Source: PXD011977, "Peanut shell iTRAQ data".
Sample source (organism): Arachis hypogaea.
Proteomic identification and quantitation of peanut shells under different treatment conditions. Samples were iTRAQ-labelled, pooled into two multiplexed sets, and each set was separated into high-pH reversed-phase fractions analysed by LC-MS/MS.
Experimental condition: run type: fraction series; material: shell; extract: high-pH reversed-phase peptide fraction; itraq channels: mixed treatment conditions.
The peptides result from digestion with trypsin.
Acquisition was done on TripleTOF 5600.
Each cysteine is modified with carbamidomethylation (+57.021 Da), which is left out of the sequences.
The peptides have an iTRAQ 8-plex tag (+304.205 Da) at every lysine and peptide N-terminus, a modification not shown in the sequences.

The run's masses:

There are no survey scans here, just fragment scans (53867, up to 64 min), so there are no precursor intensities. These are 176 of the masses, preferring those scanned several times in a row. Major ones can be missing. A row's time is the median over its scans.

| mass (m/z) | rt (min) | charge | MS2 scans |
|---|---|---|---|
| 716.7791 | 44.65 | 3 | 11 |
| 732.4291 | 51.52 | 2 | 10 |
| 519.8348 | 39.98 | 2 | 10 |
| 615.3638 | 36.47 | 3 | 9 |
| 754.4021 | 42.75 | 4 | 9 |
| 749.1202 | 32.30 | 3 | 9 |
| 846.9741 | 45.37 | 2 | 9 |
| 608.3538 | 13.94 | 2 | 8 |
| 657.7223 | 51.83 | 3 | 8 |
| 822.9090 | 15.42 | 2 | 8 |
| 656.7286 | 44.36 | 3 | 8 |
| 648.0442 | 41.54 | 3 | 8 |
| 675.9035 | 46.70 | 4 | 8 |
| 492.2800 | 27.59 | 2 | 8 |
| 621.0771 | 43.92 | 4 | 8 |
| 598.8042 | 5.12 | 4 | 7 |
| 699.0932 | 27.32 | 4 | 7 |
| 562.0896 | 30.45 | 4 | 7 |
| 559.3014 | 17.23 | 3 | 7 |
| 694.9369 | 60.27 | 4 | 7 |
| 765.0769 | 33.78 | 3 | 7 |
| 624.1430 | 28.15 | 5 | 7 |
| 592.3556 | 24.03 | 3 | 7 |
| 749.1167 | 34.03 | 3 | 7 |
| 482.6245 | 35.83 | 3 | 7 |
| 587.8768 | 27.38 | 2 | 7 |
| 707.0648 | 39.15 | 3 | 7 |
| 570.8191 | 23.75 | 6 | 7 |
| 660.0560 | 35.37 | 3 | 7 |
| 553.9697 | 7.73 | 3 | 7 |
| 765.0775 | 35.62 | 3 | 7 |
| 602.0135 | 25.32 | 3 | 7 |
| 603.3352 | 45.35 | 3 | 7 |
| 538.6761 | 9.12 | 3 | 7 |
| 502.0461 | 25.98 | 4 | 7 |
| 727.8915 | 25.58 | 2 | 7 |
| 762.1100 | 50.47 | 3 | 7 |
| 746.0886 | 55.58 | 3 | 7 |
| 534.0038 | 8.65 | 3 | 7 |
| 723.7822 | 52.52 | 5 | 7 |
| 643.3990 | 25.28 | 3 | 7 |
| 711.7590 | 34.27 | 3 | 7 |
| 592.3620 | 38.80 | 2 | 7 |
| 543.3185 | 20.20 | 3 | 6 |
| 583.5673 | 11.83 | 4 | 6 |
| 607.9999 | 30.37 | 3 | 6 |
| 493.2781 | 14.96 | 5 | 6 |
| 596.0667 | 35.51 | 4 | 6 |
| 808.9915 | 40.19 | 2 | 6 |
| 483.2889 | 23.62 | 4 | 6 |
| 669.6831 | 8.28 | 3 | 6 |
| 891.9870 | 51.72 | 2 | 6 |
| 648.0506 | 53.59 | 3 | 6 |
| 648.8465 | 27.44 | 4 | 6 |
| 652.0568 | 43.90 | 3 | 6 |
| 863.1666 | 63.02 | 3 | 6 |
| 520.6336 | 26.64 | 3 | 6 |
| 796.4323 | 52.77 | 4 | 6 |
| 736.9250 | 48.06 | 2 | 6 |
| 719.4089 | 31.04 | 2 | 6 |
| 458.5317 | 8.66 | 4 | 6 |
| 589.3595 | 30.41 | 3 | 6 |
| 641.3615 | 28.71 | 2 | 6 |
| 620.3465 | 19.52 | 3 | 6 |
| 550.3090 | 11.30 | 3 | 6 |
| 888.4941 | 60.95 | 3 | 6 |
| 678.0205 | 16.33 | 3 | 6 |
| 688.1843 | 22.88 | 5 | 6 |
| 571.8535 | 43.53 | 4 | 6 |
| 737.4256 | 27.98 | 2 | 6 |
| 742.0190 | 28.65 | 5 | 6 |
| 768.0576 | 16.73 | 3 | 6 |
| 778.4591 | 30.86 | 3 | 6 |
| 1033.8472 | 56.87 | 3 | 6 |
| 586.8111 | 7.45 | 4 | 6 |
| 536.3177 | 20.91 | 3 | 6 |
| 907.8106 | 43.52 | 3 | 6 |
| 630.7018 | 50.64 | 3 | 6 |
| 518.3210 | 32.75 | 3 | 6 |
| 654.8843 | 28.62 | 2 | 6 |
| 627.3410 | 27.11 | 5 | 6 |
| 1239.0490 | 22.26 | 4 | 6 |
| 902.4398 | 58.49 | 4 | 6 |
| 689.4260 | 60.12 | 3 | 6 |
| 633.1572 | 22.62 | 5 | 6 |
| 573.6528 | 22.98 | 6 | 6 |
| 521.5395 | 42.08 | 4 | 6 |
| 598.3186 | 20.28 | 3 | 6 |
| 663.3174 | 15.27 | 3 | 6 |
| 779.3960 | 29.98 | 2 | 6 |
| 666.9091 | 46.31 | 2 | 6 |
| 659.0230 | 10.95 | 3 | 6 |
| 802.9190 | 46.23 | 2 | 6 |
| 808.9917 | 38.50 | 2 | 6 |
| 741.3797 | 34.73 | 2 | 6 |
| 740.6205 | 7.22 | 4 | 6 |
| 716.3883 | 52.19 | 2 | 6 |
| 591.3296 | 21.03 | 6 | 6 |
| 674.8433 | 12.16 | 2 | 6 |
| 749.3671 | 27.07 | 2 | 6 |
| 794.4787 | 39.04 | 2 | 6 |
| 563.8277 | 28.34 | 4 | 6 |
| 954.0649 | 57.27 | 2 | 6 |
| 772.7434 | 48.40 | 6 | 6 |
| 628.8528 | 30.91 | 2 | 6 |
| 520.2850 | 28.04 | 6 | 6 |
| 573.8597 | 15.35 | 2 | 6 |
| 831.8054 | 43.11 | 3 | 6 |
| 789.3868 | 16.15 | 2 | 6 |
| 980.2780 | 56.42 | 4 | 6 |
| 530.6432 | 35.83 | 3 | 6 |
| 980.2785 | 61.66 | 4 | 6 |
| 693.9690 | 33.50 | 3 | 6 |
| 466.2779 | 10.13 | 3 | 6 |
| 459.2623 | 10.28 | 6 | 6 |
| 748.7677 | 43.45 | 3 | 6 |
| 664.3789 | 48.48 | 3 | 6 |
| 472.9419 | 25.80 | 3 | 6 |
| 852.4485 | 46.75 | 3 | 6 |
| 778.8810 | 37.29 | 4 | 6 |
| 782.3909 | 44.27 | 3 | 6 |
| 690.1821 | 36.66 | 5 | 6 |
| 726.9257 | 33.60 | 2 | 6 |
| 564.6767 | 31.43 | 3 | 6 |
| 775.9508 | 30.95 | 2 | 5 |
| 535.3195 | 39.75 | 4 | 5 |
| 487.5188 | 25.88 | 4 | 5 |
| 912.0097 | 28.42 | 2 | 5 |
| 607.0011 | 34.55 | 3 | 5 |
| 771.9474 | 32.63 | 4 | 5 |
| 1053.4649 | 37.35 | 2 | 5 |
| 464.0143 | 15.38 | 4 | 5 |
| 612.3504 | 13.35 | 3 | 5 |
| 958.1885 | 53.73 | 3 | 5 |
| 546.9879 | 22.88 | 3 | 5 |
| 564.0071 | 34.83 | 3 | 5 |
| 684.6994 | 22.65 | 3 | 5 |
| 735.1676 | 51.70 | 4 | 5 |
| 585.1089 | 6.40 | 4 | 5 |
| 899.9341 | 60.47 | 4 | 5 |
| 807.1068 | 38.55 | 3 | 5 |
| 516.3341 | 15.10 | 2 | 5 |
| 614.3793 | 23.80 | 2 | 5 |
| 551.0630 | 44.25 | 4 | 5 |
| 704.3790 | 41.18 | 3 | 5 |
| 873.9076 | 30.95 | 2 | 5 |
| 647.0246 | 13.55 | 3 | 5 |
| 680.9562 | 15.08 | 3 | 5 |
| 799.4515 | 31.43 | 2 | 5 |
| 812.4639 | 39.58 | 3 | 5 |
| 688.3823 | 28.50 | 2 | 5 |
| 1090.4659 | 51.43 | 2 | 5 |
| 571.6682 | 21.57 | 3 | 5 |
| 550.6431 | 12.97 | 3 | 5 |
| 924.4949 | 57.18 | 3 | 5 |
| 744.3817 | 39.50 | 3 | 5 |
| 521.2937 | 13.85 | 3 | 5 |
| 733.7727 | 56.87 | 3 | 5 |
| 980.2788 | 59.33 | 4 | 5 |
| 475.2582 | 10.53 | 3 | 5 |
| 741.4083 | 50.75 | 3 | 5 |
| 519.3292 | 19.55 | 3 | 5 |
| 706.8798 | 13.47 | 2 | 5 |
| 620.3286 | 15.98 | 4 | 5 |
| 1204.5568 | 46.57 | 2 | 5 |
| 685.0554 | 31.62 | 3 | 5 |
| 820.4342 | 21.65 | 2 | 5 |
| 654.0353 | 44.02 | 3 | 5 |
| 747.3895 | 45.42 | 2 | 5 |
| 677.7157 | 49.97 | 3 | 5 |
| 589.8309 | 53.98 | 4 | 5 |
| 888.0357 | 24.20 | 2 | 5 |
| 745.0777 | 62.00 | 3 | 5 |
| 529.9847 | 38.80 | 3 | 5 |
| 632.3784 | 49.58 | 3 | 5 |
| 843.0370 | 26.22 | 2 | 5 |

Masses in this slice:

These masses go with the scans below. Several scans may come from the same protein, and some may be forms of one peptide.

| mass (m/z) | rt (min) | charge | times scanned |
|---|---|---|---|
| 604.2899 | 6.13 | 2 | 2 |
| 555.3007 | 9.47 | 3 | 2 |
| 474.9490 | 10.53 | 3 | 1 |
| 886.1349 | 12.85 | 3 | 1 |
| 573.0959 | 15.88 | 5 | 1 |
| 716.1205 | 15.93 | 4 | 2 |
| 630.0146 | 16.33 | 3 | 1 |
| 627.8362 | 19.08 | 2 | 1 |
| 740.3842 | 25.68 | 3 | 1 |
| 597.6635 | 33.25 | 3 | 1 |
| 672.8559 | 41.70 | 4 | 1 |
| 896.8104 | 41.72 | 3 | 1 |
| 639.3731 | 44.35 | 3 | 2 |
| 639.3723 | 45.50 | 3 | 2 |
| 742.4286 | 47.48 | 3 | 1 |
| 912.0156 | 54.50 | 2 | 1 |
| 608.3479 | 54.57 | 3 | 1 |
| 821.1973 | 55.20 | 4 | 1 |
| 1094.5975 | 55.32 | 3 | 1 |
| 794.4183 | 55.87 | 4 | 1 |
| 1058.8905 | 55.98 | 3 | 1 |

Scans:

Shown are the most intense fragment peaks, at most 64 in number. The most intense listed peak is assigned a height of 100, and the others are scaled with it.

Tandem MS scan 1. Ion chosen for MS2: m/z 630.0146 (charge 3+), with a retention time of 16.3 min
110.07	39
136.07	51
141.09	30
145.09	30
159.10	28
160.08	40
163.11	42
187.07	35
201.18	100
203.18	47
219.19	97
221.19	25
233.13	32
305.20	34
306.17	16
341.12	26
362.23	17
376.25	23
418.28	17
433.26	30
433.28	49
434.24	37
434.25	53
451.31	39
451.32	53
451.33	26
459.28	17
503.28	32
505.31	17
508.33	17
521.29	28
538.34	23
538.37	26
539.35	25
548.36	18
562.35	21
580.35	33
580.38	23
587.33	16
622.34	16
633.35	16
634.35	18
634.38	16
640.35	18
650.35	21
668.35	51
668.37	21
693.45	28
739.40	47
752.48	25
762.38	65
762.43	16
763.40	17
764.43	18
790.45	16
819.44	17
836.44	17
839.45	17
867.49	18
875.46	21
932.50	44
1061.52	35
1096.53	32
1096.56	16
Ion assignments: 451.32 = y1 | 580.35 = y2 | 693.45 = y3 | 434.25 = b1 | 521.29 = b2 | 668.35 = b3 | 739.40 = b4 | 1096.53 = b7 | 562.35 = y2-H2O | 503.28 = b2-H2O | 650.35 = b3-H2O | 640.35 = a3
Proposed sequence: ESFAQNDVIEK, probability 0.99
Source protein: MINDY deubiquitinase domain-containing protein (Ahy_B05g079158, A0A444Z918)

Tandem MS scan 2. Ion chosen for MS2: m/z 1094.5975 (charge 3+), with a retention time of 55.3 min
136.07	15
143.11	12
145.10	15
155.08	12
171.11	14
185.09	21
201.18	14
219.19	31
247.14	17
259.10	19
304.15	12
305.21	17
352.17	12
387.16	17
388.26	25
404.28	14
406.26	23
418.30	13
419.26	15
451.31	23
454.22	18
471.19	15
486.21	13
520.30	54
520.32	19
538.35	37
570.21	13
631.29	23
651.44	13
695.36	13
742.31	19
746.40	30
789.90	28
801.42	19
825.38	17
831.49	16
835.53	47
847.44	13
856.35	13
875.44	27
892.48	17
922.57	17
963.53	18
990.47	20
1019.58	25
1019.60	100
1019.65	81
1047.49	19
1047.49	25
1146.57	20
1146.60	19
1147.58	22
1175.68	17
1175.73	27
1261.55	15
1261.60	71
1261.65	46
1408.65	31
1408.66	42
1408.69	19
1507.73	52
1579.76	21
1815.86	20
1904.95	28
Ion assignments: 451.31 = y1 | 538.35 = y2 | 651.44 = y3 | 835.53 = y5 | 1019.60 = y7 | 1175.68 = y9 | 406.26 = b1 | 520.30 = b2 | 746.40 = b4 | 875.44 = b5 | 990.47 = b6 | 1047.49 = b7 | 1146.57 = b8 | 1261.60 = b9 | 1408.65 = b10 | 1507.73 = b11 | 1904.95 = b16-H2O | 387.16 = internal-DGVD | 305.21 = tag ion | 1147.58 = b8 M+1
Proposed sequence: TNPEEDGVDFVAATTAALGVPSPSLSK, probability 0.99
Source protein: MINDY deubiquitinase domain-containing protein (Ahy_B05g079158, A0A444Z918)

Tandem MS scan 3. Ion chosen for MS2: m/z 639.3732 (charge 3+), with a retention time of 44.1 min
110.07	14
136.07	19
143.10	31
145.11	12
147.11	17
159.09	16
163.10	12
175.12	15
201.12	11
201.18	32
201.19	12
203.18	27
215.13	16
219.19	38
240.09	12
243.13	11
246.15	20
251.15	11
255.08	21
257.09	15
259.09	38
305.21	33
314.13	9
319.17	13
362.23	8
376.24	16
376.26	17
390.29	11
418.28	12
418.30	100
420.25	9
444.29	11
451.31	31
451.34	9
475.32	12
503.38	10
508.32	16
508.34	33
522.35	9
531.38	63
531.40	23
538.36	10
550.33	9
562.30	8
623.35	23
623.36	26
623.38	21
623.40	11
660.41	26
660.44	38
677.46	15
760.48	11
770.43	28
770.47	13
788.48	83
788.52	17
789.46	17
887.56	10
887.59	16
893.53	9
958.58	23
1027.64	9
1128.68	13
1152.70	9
Ion assignments: 451.31 = y1 | 508.34 = y2 | 623.36 = y3 | 770.43 = y4 | 418.30 = b1 | 531.38 = b2 | 660.41 = b3 | 788.48 = b4 | 887.56 = b5 | 958.58 = b6 | 770.47 = b4-H2O | 390.29 = a1 | 503.38 = a2 | 305.21 = tag ion
Proposed sequence: LIEQVASTFN[Deamidated]GK, probability 0.90
Source protein: Tropinone reductase (Ahy_B03g063056, A0A444ZW24)

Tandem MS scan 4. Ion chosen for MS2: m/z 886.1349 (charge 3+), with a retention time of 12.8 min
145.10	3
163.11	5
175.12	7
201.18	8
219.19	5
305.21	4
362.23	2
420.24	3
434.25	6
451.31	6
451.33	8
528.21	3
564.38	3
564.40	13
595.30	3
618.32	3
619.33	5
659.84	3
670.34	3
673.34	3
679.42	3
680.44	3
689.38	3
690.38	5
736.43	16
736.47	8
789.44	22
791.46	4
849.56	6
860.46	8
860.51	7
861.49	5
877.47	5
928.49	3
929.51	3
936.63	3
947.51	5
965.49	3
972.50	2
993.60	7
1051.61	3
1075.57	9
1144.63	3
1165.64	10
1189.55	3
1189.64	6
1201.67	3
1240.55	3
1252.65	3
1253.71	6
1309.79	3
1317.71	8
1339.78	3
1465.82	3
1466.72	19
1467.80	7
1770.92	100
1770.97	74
Ion assignments: 451.31 = y1 | 564.40 = y2 | 679.42 = y3 | 736.43 = y4 | 993.60 = y7 | 1165.64 = y9 | 1252.65 = y10 | 670.34 = y11++ | 434.25 = b1 | 619.33 = b3 | 690.38 = b4 | 789.44 = b5 | 860.46 = b6 | 947.51 = b7 | 1075.57 = b8 | 618.32 = y10-NH3++ | 673.34 = b4-NH3 | 929.51 = b7-H2O | 305.21 = tag ion
Proposed sequence: EGQAVASQNQSSN[Deamidated]GGSLGDLK, probability 0.90
Source protein: Poly [ADP-ribose] polymerase (Ahy_A06g026358, A0A445CK95)

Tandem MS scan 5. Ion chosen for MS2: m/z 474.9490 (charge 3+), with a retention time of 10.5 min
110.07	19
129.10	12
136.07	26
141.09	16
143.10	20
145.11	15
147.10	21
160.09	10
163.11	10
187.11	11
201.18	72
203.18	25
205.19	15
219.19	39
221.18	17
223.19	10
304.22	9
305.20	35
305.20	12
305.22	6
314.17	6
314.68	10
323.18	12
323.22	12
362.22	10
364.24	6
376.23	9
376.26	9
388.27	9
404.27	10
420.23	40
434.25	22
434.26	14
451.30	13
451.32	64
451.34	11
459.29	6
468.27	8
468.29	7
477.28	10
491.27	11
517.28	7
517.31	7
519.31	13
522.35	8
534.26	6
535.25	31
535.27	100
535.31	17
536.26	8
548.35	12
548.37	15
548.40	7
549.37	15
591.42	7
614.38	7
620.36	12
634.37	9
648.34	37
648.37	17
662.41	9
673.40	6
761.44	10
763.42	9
Ion assignments: 451.32 = y1 | 548.37 = y2 | 662.41 = y3 | 535.27 = b2 | 761.44 = b4 | 620.36 = a3 | 305.22 = tag ion
Proposed sequence: DDIINPK, probability 0.95
Source protein: Uncharacterized protein (Ahy_A07g031073, A0A445C2U4)

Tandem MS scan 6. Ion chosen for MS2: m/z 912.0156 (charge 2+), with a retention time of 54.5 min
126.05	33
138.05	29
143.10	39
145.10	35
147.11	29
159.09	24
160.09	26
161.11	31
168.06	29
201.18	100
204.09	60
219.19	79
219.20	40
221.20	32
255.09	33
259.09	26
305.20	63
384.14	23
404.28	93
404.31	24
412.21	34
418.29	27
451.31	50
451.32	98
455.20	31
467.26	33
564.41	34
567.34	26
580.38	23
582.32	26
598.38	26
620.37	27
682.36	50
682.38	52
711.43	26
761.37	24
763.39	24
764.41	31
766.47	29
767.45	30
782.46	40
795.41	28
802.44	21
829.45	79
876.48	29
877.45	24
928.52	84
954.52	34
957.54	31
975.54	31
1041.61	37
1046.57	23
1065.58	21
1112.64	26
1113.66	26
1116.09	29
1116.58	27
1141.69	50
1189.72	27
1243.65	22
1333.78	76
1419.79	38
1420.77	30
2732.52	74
Ion assignments: 451.32 = y1 | 580.38 = y2 | 782.46 = y4 | 1141.69 = y7 | 1419.79 = y9 | 404.28 = b1 | 567.34 = b2 | 682.38 = b3 | 829.45 = b4 | 928.52 = b5 | 1041.61 = b6 | 1112.64 = b7 | 1243.65 = b8
Proposed sequence: VYDFVLAMEK, probability 0.99
Source protein: Glutathione S-transferase (Ahy_A07g036941, A0A445CHE3)

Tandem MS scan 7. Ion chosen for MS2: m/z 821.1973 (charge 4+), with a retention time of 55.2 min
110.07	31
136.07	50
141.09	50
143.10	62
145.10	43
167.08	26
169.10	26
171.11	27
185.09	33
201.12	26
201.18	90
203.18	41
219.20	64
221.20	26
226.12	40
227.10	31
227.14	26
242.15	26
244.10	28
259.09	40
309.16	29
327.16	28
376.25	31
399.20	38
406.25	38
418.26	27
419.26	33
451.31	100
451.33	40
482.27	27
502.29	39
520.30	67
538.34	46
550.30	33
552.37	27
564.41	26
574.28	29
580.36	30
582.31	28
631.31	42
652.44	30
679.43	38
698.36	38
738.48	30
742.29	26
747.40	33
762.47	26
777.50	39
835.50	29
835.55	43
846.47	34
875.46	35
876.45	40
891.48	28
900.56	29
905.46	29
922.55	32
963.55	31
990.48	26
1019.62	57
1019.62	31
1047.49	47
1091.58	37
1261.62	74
The same neutral mass as scan 2, at another charge and at about the same time. The peaks in common include that scan's b1, b2, b6, b7, y1, y2 and y7.
Ion assignments: 451.31 = y1 | 538.34 = y2 | 738.48 = y4 | 418.26 = y5++ | 922.55 = y6 | 1019.62 = y7 | 406.25 = b1 | 520.30 = b2 | 990.48 = b6 | 1047.49 = b7 | 502.29 = b2-H2O
Proposed sequence: TNPEEDGVDFVAATTAALGVPSPSLSK, probability 0.90
Source protein: MINDY deubiquitinase domain-containing protein (Ahy_B05g079158, A0A444Z918)

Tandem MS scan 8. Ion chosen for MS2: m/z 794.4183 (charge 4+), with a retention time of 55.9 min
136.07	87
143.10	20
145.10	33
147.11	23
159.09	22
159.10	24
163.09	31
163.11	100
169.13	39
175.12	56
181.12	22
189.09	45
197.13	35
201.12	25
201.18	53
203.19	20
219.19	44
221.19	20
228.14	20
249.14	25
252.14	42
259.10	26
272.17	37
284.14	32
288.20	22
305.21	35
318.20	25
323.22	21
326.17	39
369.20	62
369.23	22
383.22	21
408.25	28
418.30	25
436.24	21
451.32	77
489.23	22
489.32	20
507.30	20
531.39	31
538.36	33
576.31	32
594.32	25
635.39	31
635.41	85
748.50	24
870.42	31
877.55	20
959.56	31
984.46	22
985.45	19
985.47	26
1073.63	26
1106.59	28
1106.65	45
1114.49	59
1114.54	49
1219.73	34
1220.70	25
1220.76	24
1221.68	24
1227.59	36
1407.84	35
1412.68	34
Ion assignments: 451.32 = y1 | 635.41 = y3 | 318.20 = y3++ | 1073.63 = y7 | 507.30 = b2 | 594.32 = b3 | 870.42 = b5 | 985.47 = b6 | 1114.49 = b7 | 1227.59 = b8 | 1412.68 = b10 | 959.56 = y6-NH3 | 576.31 = b3-H2O | 408.25 = a1 | 305.21 = tag ion
Proposed sequence: MASFEDELNAYSYLYPVELPSK, probability 0.90
Source protein: PsbP C-terminal domain-containing protein (Ahy_A08g040791, A0A445C0E1)

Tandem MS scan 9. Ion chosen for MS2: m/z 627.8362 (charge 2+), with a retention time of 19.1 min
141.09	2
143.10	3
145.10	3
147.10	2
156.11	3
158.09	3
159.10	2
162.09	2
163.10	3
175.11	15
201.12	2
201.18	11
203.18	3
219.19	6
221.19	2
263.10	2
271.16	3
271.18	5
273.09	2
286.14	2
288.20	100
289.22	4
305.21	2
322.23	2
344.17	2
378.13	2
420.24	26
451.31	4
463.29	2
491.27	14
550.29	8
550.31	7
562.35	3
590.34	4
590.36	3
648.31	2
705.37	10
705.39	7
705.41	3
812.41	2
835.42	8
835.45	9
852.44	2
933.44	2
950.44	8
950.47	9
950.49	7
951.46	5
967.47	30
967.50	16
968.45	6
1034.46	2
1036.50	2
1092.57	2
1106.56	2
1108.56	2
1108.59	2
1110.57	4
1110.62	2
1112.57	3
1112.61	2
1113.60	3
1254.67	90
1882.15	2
Ion assignments: 175.11 = y1 | 288.20 = y2 | 550.29 = y4 | 835.42 = y7 | 420.24 = b1 | 491.27 = b2 | 590.34 = b3 | 705.37 = b4 | 852.44 = b5 | 967.47 = b6 | 158.09 = y1-NH3 | 271.18 = y2-NH3 | 648.31 = y5-NH3 | 463.29 = a2 | 562.35 = a3 | 286.14 = internal-AVD
Proposed sequence: DAVDFDIR, probability 0.99
Source protein: Uncharacterized protein (Ahy_A07g031073, A0A445C2U4)

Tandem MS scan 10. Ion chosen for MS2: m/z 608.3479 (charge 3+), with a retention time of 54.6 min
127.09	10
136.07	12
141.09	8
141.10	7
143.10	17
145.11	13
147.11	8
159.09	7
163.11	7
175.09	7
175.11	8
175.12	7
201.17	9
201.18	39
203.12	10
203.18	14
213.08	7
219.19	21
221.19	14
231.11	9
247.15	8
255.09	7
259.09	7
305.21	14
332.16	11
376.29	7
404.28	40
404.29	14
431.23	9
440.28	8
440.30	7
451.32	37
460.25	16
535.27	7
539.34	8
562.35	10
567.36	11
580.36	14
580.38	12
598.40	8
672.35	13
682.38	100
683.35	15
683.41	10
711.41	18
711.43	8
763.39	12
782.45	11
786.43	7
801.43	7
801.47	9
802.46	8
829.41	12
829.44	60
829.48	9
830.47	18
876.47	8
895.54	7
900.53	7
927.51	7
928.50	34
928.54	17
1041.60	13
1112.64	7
Same neutral mass as scan 6, at another charge and at about the same time. The peaks in common include scan 6's b1, b3, b4, b5, b6, b7 and y1.
Ion assignments: 451.32 = y1 | 580.36 = y2 | 711.41 = y3 | 895.54 = y5 | 404.28 = b1 | 682.38 = b3 | 829.44 = b4 | 928.50 = b5 | 1041.60 = b6 | 1112.64 = b7 | 562.35 = y2-H2O | 376.29 = a1 | 539.34 = a2 | 247.15 = internal-FV | 136.07 = immonium Y
Proposed sequence: VYDFVLAMEK, probability 0.99
Source protein: Glutathione S-transferase (Ahy_A07g036941, A0A445CHE3)

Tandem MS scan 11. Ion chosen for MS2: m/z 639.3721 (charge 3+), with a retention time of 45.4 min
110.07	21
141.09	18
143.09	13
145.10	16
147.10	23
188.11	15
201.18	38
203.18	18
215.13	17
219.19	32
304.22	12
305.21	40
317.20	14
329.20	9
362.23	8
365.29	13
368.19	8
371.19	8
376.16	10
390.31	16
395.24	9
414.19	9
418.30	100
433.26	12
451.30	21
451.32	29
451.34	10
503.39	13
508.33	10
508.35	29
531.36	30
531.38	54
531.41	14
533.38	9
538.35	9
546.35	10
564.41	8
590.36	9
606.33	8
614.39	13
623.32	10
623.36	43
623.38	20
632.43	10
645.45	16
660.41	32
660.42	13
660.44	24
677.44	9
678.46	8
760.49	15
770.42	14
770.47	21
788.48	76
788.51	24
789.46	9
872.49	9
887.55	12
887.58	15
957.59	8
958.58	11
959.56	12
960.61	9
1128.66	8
The same precursor as scan 3. Recurring here: that scan's b2, b3, b4, b5, b6, y1, y3 and y4.
Ion assignments: 451.32 = y1 | 623.36 = y3 | 770.42 = y4 | 418.30 = b1 | 531.38 = b2 | 660.42 = b3 | 788.48 = b4 | 887.55 = b5 | 958.58 = b6 | 770.47 = b4-H2O | 1128.66 = b8-H2O | 390.31 = a1 | 503.39 = a2 | 632.43 = a3 | 760.49 = a4 | 371.19 = internal-IEQ | 305.21 = tag ion
Proposed sequence: LIEQVASTFN[Deamidated]GK, probability 0.95
Source protein: Tropinone reductase (Ahy_B03g063056, A0A444ZW24)

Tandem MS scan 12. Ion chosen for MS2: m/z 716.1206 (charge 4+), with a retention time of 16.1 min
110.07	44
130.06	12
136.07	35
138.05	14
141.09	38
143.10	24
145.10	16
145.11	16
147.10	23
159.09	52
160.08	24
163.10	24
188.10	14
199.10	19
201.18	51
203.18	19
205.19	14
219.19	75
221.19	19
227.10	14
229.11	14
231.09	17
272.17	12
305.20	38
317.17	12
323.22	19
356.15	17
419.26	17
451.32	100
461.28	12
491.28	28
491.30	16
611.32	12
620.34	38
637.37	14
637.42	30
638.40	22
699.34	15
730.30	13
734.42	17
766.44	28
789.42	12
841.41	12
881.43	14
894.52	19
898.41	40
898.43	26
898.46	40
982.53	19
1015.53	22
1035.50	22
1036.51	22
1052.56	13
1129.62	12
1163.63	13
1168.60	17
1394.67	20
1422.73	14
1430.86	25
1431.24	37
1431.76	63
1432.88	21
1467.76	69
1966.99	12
Ion assignments: 451.32 = y1 | 766.44 = y3 | 982.53 = y5 | 1168.60 = y7 | 1394.67 = y9 | 491.30 = b1 | 620.34 = b2 | 898.43 = b4 | 1035.50 = b5 | 1467.76 = b6 | 1966.99 = b11 | 699.34 = b12+++ | 1431.24 = precursor++ | 356.15 = internal-PEE | 110.07 = immonium H | 1036.51 = b5 M+1
Proposed sequence: WEYDHKPEEGSEEWK, probability 0.99
Source protein: coproporphyrinogen oxidase (Ahy_B07g088937, A0A444YFW7)

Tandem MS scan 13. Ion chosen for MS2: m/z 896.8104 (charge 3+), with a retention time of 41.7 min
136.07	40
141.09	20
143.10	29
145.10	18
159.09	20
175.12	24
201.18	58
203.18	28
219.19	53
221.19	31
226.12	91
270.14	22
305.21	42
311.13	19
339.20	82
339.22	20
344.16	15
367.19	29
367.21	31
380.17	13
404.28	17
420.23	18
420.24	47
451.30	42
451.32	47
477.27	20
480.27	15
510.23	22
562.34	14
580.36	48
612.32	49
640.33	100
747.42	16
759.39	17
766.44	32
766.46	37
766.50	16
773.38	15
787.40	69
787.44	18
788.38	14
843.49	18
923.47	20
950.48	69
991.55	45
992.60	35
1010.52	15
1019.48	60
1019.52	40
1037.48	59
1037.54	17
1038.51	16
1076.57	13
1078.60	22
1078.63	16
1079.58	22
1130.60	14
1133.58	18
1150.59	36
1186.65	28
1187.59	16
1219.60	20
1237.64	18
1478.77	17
Ion assignments: 451.32 = y1 | 580.36 = y2 | 766.44 = y3 | 991.55 = y5 | 1078.60 = y6 | 420.24 = b1 | 477.27 = b2 | 640.33 = b3 | 787.40 = b4 | 950.48 = b5 | 1037.48 = b6 | 1150.59 = b7 | 562.34 = y2-H2O | 1019.48 = b6-H2O | 1219.60 = b8-H2O | 612.32 = a3 | 136.07 = immonium Y
Proposed sequence: DGYFYSISASTLSPQWEK at M+1, probability 0.99
Source protein: PsbP C-terminal domain-containing protein (Ahy_A08g040791, A0A445C0E1)

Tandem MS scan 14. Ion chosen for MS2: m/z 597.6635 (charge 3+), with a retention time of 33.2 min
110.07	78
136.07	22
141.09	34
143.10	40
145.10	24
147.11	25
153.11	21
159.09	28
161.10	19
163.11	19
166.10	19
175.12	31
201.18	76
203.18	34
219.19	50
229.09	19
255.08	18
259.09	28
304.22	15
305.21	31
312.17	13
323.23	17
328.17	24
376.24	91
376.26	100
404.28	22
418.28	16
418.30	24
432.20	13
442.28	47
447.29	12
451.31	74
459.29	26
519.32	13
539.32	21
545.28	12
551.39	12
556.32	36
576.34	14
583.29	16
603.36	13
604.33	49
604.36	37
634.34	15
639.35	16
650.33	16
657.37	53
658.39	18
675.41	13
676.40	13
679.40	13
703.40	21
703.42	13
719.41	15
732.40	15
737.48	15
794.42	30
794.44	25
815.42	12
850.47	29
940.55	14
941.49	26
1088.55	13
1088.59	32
Ion assignments: 442.28 = y4 | 556.32 = y5 | 657.37 = y6 | 794.42 = y7 | 941.49 = y8 | 1088.55 = y9 | 376.26 = b1 | 703.42 = b4 | 850.47 = b5 | 639.35 = y6-H2O | 576.34 = a3 | 675.41 = a4 | 328.17 = internal-PMV | 432.20 = internal-FFH | 305.21 = tag ion
Proposed sequence: APMVFFHTNPLGR, probability 0.99
Source protein: ABC-type xenobiotic transporter (Ahy_A10g051313, A0A445BCC1)

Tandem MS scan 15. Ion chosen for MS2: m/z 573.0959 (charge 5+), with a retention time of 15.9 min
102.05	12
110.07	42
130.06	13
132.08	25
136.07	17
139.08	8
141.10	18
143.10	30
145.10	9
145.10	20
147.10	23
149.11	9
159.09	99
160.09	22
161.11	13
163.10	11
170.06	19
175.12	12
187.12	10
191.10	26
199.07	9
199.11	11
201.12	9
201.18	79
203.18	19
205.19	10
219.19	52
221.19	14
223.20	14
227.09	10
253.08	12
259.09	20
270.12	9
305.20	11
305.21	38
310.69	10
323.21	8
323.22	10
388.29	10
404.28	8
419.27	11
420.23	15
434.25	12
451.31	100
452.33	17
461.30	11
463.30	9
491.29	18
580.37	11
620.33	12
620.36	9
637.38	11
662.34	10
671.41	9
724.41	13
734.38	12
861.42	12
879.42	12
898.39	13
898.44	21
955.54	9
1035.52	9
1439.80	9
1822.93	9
The same neutral mass as scan 12, at another charge and at about the same time. Shared peaks include scan 12's b1, b2, b4 and y1.
Ion assignments: 451.31 = y1 | 637.38 = y2 | 491.29 = b1 | 620.33 = b2 | 898.44 = b4 | 734.38 = b6++ | 1822.93 = b9 | 620.36 = y2-NH3 | 310.69 = y2-NH3++ | 463.30 = a1 | 110.07 = immonium H | 305.21 = tag ion
Proposed sequence: WEYDHKPEEGSEEWK, probability 0.90
Source protein: coproporphyrinogen oxidase (Ahy_B07g088937, A0A444YFW7)

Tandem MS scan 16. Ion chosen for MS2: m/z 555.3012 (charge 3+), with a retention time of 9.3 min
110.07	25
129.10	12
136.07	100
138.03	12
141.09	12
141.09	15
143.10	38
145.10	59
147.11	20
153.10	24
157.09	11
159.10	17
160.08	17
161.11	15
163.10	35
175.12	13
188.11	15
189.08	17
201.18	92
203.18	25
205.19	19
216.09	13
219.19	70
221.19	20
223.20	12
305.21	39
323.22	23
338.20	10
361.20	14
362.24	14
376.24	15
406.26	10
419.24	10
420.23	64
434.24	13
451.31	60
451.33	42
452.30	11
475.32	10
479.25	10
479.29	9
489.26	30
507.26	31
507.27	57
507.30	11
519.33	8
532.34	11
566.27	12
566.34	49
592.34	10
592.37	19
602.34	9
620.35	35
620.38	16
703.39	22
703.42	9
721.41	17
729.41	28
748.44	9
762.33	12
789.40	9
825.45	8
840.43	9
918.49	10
Ion assignments: 451.31 = y1 | 420.23 = b1 | 507.27 = b2 | 620.35 = b3 | 721.41 = b4 | 489.26 = b2-H2O | 602.34 = b3-H2O | 703.39 = b4-H2O | 918.49 = b6-H2O | 136.07 = immonium Y
Proposed sequence: DSLTSQYNK, probability 0.60
Source protein: Expp1 protein (Ahy_B03g067222, A0A445A668), if the peptide is right

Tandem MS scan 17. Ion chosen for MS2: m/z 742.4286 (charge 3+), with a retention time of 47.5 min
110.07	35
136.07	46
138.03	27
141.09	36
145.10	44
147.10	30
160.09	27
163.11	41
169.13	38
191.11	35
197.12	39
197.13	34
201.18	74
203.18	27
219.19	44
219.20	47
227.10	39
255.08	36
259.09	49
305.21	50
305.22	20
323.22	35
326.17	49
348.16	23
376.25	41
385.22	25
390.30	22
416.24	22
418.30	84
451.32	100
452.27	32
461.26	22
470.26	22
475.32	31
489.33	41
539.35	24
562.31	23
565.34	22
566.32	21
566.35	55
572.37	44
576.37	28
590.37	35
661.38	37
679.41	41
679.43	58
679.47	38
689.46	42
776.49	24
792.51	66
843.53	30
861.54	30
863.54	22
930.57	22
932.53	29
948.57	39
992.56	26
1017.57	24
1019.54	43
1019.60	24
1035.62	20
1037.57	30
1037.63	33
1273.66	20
Ion assignments: 451.32 = y1 | 566.35 = y2 | 679.43 = y3 | 792.51 = y4 | 863.54 = y5 | 418.30 = b1 | 489.33 = b2 | 576.37 = b3 | 689.46 = b4 | 776.49 = b5 | 1037.57 = b8 | 932.53 = b7-H2O | 390.30 = a1 | 326.17 = internal-PVE
Proposed sequence: LASLSSSSPVEAILDK, probability 0.99
Source protein: Serine/threonine-protein phosphatase 6 regulatory subunit (Ahy_B08g094070, A0A444Y7X4)

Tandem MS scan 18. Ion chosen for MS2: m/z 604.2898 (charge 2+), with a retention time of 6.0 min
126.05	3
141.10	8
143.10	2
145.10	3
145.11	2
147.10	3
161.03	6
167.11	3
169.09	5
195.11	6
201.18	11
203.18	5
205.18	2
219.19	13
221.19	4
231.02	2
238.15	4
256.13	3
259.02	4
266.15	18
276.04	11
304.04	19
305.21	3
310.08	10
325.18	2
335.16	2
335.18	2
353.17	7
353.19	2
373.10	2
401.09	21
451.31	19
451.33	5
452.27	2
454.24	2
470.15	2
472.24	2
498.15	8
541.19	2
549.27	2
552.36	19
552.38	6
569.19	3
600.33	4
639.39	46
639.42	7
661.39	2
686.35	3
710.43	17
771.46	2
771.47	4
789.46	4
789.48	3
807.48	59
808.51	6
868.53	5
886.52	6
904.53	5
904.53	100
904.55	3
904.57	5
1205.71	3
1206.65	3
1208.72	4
Ion assignments: none
Proposed sequence: not identified

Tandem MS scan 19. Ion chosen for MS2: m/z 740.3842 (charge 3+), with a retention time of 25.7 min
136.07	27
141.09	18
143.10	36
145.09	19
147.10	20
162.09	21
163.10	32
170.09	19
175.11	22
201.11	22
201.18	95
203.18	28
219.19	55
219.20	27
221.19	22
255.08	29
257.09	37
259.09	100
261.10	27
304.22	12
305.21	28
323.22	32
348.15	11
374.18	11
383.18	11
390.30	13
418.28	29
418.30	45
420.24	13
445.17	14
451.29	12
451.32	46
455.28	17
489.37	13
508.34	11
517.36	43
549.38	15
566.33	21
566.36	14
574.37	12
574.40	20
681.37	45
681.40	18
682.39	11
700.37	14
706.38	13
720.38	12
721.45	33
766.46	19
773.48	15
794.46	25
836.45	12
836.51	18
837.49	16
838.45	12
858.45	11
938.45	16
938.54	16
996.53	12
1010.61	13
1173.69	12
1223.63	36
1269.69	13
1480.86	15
Ion assignments: 451.32 = y1 | 681.37 = y3 | 794.46 = y4 | 996.53 = y6 | 418.30 = b1 | 517.36 = b2 | 721.45 = b4 | 1223.63 = b9 | 390.30 = a1 | 489.37 = a2 | 305.21 = tag ion
Proposed sequence: LVGFDANSDDSIDDK, probability 0.99
Source protein: a variant or close relative of Poly [ADP-ribose] polymerase (Ahy_A06g026358, A0A445CK95)

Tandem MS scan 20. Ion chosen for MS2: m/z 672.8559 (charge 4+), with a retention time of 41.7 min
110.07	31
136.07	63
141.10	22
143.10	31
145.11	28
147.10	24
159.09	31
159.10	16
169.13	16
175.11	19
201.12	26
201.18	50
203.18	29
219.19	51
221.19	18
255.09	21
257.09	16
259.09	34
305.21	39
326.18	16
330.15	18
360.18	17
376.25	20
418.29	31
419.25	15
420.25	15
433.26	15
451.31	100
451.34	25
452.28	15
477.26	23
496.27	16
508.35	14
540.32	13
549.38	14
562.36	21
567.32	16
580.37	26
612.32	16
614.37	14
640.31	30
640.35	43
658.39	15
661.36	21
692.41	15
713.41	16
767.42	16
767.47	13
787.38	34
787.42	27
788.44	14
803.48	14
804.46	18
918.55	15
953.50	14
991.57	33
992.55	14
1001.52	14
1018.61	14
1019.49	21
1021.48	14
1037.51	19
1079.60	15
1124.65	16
Ion assignments: 451.31 = y1 | 580.37 = y2 | 991.57 = y5 | 420.25 = b1 | 477.26 = b2 | 640.31 = b3 | 787.38 = b4 | 1037.51 = b6 | 562.36 = y2-H2O | 1019.49 = b6-H2O | 612.32 = a3 | 136.07 = immonium Y | 159.09 = immonium W
Proposed sequence: DGYFYSISASTLSPQWEK at M+1, probability 0.35
Source protein: PsbP C-terminal domain-containing protein (Ahy_A08g040791, A0A445C0E1), if the peptide is right

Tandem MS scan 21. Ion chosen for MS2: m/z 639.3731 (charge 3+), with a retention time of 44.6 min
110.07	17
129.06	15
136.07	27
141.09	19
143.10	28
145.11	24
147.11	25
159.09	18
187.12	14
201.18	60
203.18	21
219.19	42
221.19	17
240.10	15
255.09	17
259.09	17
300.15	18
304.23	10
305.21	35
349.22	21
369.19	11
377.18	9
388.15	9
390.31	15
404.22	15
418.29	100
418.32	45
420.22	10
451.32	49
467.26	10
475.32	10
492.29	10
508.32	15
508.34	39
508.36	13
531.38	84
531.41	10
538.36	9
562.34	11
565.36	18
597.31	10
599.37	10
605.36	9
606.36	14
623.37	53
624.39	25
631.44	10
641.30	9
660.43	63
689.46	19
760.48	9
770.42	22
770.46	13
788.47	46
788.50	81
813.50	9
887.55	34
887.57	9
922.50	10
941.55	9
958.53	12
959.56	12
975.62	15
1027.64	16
Same precursor as scan 3 and at about the same time. The peaks in common include that scan's b1, b2, b4, b5, y1, y2, y3 and y4.
Ion assignments: 451.32 = y1 | 508.34 = y2 | 623.37 = y3 | 770.42 = y4 | 958.53 = y6 | 418.29 = b1 | 531.38 = b2 | 660.43 = b3 | 788.47 = b4 | 887.55 = b5 | 770.46 = b4-H2O | 941.55 = b6-NH3 | 390.31 = a1 | 760.48 = a4 | 305.21 = tag ion
Proposed sequence: LIEQVASTFN[Deamidated]GK, probability 0.99
Source protein: Tropinone reductase (Ahy_B03g063056, A0A444ZW24)

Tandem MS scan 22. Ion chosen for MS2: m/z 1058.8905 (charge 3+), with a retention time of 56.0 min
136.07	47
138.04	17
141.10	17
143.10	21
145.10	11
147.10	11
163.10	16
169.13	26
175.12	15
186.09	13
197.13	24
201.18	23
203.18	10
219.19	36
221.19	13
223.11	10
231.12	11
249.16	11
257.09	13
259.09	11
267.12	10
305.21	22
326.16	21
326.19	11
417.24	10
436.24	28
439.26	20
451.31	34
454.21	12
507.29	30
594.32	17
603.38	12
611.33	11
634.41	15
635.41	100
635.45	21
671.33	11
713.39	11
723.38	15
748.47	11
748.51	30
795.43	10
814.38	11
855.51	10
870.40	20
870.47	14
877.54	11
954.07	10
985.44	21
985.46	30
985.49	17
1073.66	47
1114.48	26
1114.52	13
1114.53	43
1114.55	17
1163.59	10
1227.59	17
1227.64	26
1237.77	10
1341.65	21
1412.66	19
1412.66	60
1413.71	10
Same neutral mass as scan 8, at another charge and at about the same time. The peaks in common include scan 8's b2, b3, b6, b8, b10 and y3.
Ion assignments: 635.41 = y3 | 877.54 = y5 | 1073.66 = y7 | 507.29 = b2 | 594.32 = b3 | 985.46 = b6 | 1114.52 = b7 | 1227.59 = b8 | 1341.65 = b9 | 1412.66 = b10 | 723.38 = b4-H2O | 439.26 = internal-PVEL | 136.07 = immonium Y
Proposed sequence: MASFEDELNAYSYLYPVELPSK, probability 0.90
Source protein: PsbP C-terminal domain-containing protein (Ahy_A08g040791, A0A445C0E1)

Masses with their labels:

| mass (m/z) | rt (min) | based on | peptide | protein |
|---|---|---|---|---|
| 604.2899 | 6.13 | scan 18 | not assigned | - |
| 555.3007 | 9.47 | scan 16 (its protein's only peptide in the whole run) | DSLTSQYNK (uncertain) | Expp1 protein (A0A445A668), if the peptide is right (rests on one peptide) |
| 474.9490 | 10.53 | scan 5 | DDIINPK | Uncharacterized protein (A0A445C2U4) |
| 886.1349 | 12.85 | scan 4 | EGQAVASQNQSSN[Deamidated]GGSLGDLK | Poly [ADP-ribose] polymerase (A0A445CK95) |
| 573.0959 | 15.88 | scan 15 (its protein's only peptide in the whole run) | WEYDHKPEEGSEEWK | coproporphyrinogen oxidase (A0A444YFW7) (rests on one peptide) |
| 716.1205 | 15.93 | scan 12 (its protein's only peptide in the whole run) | WEYDHKPEEGSEEWK | coproporphyrinogen oxidase (A0A444YFW7) (rests on one peptide) |
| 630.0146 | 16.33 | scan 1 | ESFAQNDVIEK | MINDY deubiquitinase domain-containing protein (A0A444Z918) |
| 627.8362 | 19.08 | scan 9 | DAVDFDIR | Uncharacterized protein (A0A445C2U4) |
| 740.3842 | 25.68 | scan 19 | LVGFDANSDDSIDDK | a variant or close relative of Poly [ADP-ribose] polymerase (A0A445CK95) |
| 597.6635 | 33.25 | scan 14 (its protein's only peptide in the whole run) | APMVFFHTNPLGR | ABC-type xenobiotic transporter (A0A445BCC1) (rests on one peptide) |
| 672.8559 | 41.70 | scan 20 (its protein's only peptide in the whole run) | DGYFYSISASTLSPQWEK at M+1 (only a guess) | PsbP C-terminal domain-containing protein (A0A445C0E1), if the peptide is right (rests on one peptide) |
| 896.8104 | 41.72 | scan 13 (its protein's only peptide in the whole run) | DGYFYSISASTLSPQWEK at M+1 | PsbP C-terminal domain-containing protein (A0A445C0E1) (rests on one peptide) |
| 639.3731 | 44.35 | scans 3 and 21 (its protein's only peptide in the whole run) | LIEQVASTFN[Deamidated]GK | Tropinone reductase (A0A444ZW24) (rests on one peptide) |
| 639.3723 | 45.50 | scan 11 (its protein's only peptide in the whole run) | LIEQVASTFN[Deamidated]GK | Tropinone reductase (A0A444ZW24) (rests on one peptide) |
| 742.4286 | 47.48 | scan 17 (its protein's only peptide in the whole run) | LASLSSSSPVEAILDK | Serine/threonine-protein phosphatase 6 regulatory subunit (A0A444Y7X4) (rests on one peptide) |
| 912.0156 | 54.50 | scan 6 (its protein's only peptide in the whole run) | VYDFVLAMEK | Glutathione S-transferase (A0A445CHE3) (rests on one peptide) |
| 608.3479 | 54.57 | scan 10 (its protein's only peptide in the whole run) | VYDFVLAMEK | Glutathione S-transferase (A0A445CHE3) (rests on one peptide) |
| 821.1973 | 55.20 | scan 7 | TNPEEDGVDFVAATTAALGVPSPSLSK | MINDY deubiquitinase domain-containing protein (A0A444Z918) |
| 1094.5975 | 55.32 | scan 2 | TNPEEDGVDFVAATTAALGVPSPSLSK | MINDY deubiquitinase domain-containing protein (A0A444Z918) |
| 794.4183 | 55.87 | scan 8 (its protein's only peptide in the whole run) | MASFEDELNAYSYLYPVELPSK | PsbP C-terminal domain-containing protein (A0A445C0E1) (rests on one peptide) |
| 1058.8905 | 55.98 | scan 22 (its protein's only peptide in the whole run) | MASFEDELNAYSYLYPVELPSK | PsbP C-terminal domain-containing protein (A0A445C0E1) (rests on one peptide) |

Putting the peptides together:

- Scans 1, 2 and 7: 2 peptides of MINDY deubiquitinase domain-containing protein (Ahy_B05g079158, A0A444Z918). These scans cover residues 214-240 and 376-386 of its 720 residues.
- Scans 4 and 19: 2 peptides of Poly [ADP-ribose] polymerase (Ahy_A06g026358, A0A445CK95) or of its close relatives.
- Scans 5 and 9: 2 peptides of Uncharacterized protein (Ahy_A07g031073, A0A445C2U4). These scans cover residues 140-147 and 405-411 of its 789 residues.
- Scans 8, 13 and 22: 2 peptides of PsbP C-terminal domain-containing protein (Ahy_A08g040791, A0A445C0E1). These scans cover residues 86-107 and 243-260 of its 292 residues. Scan 20 may belong here too.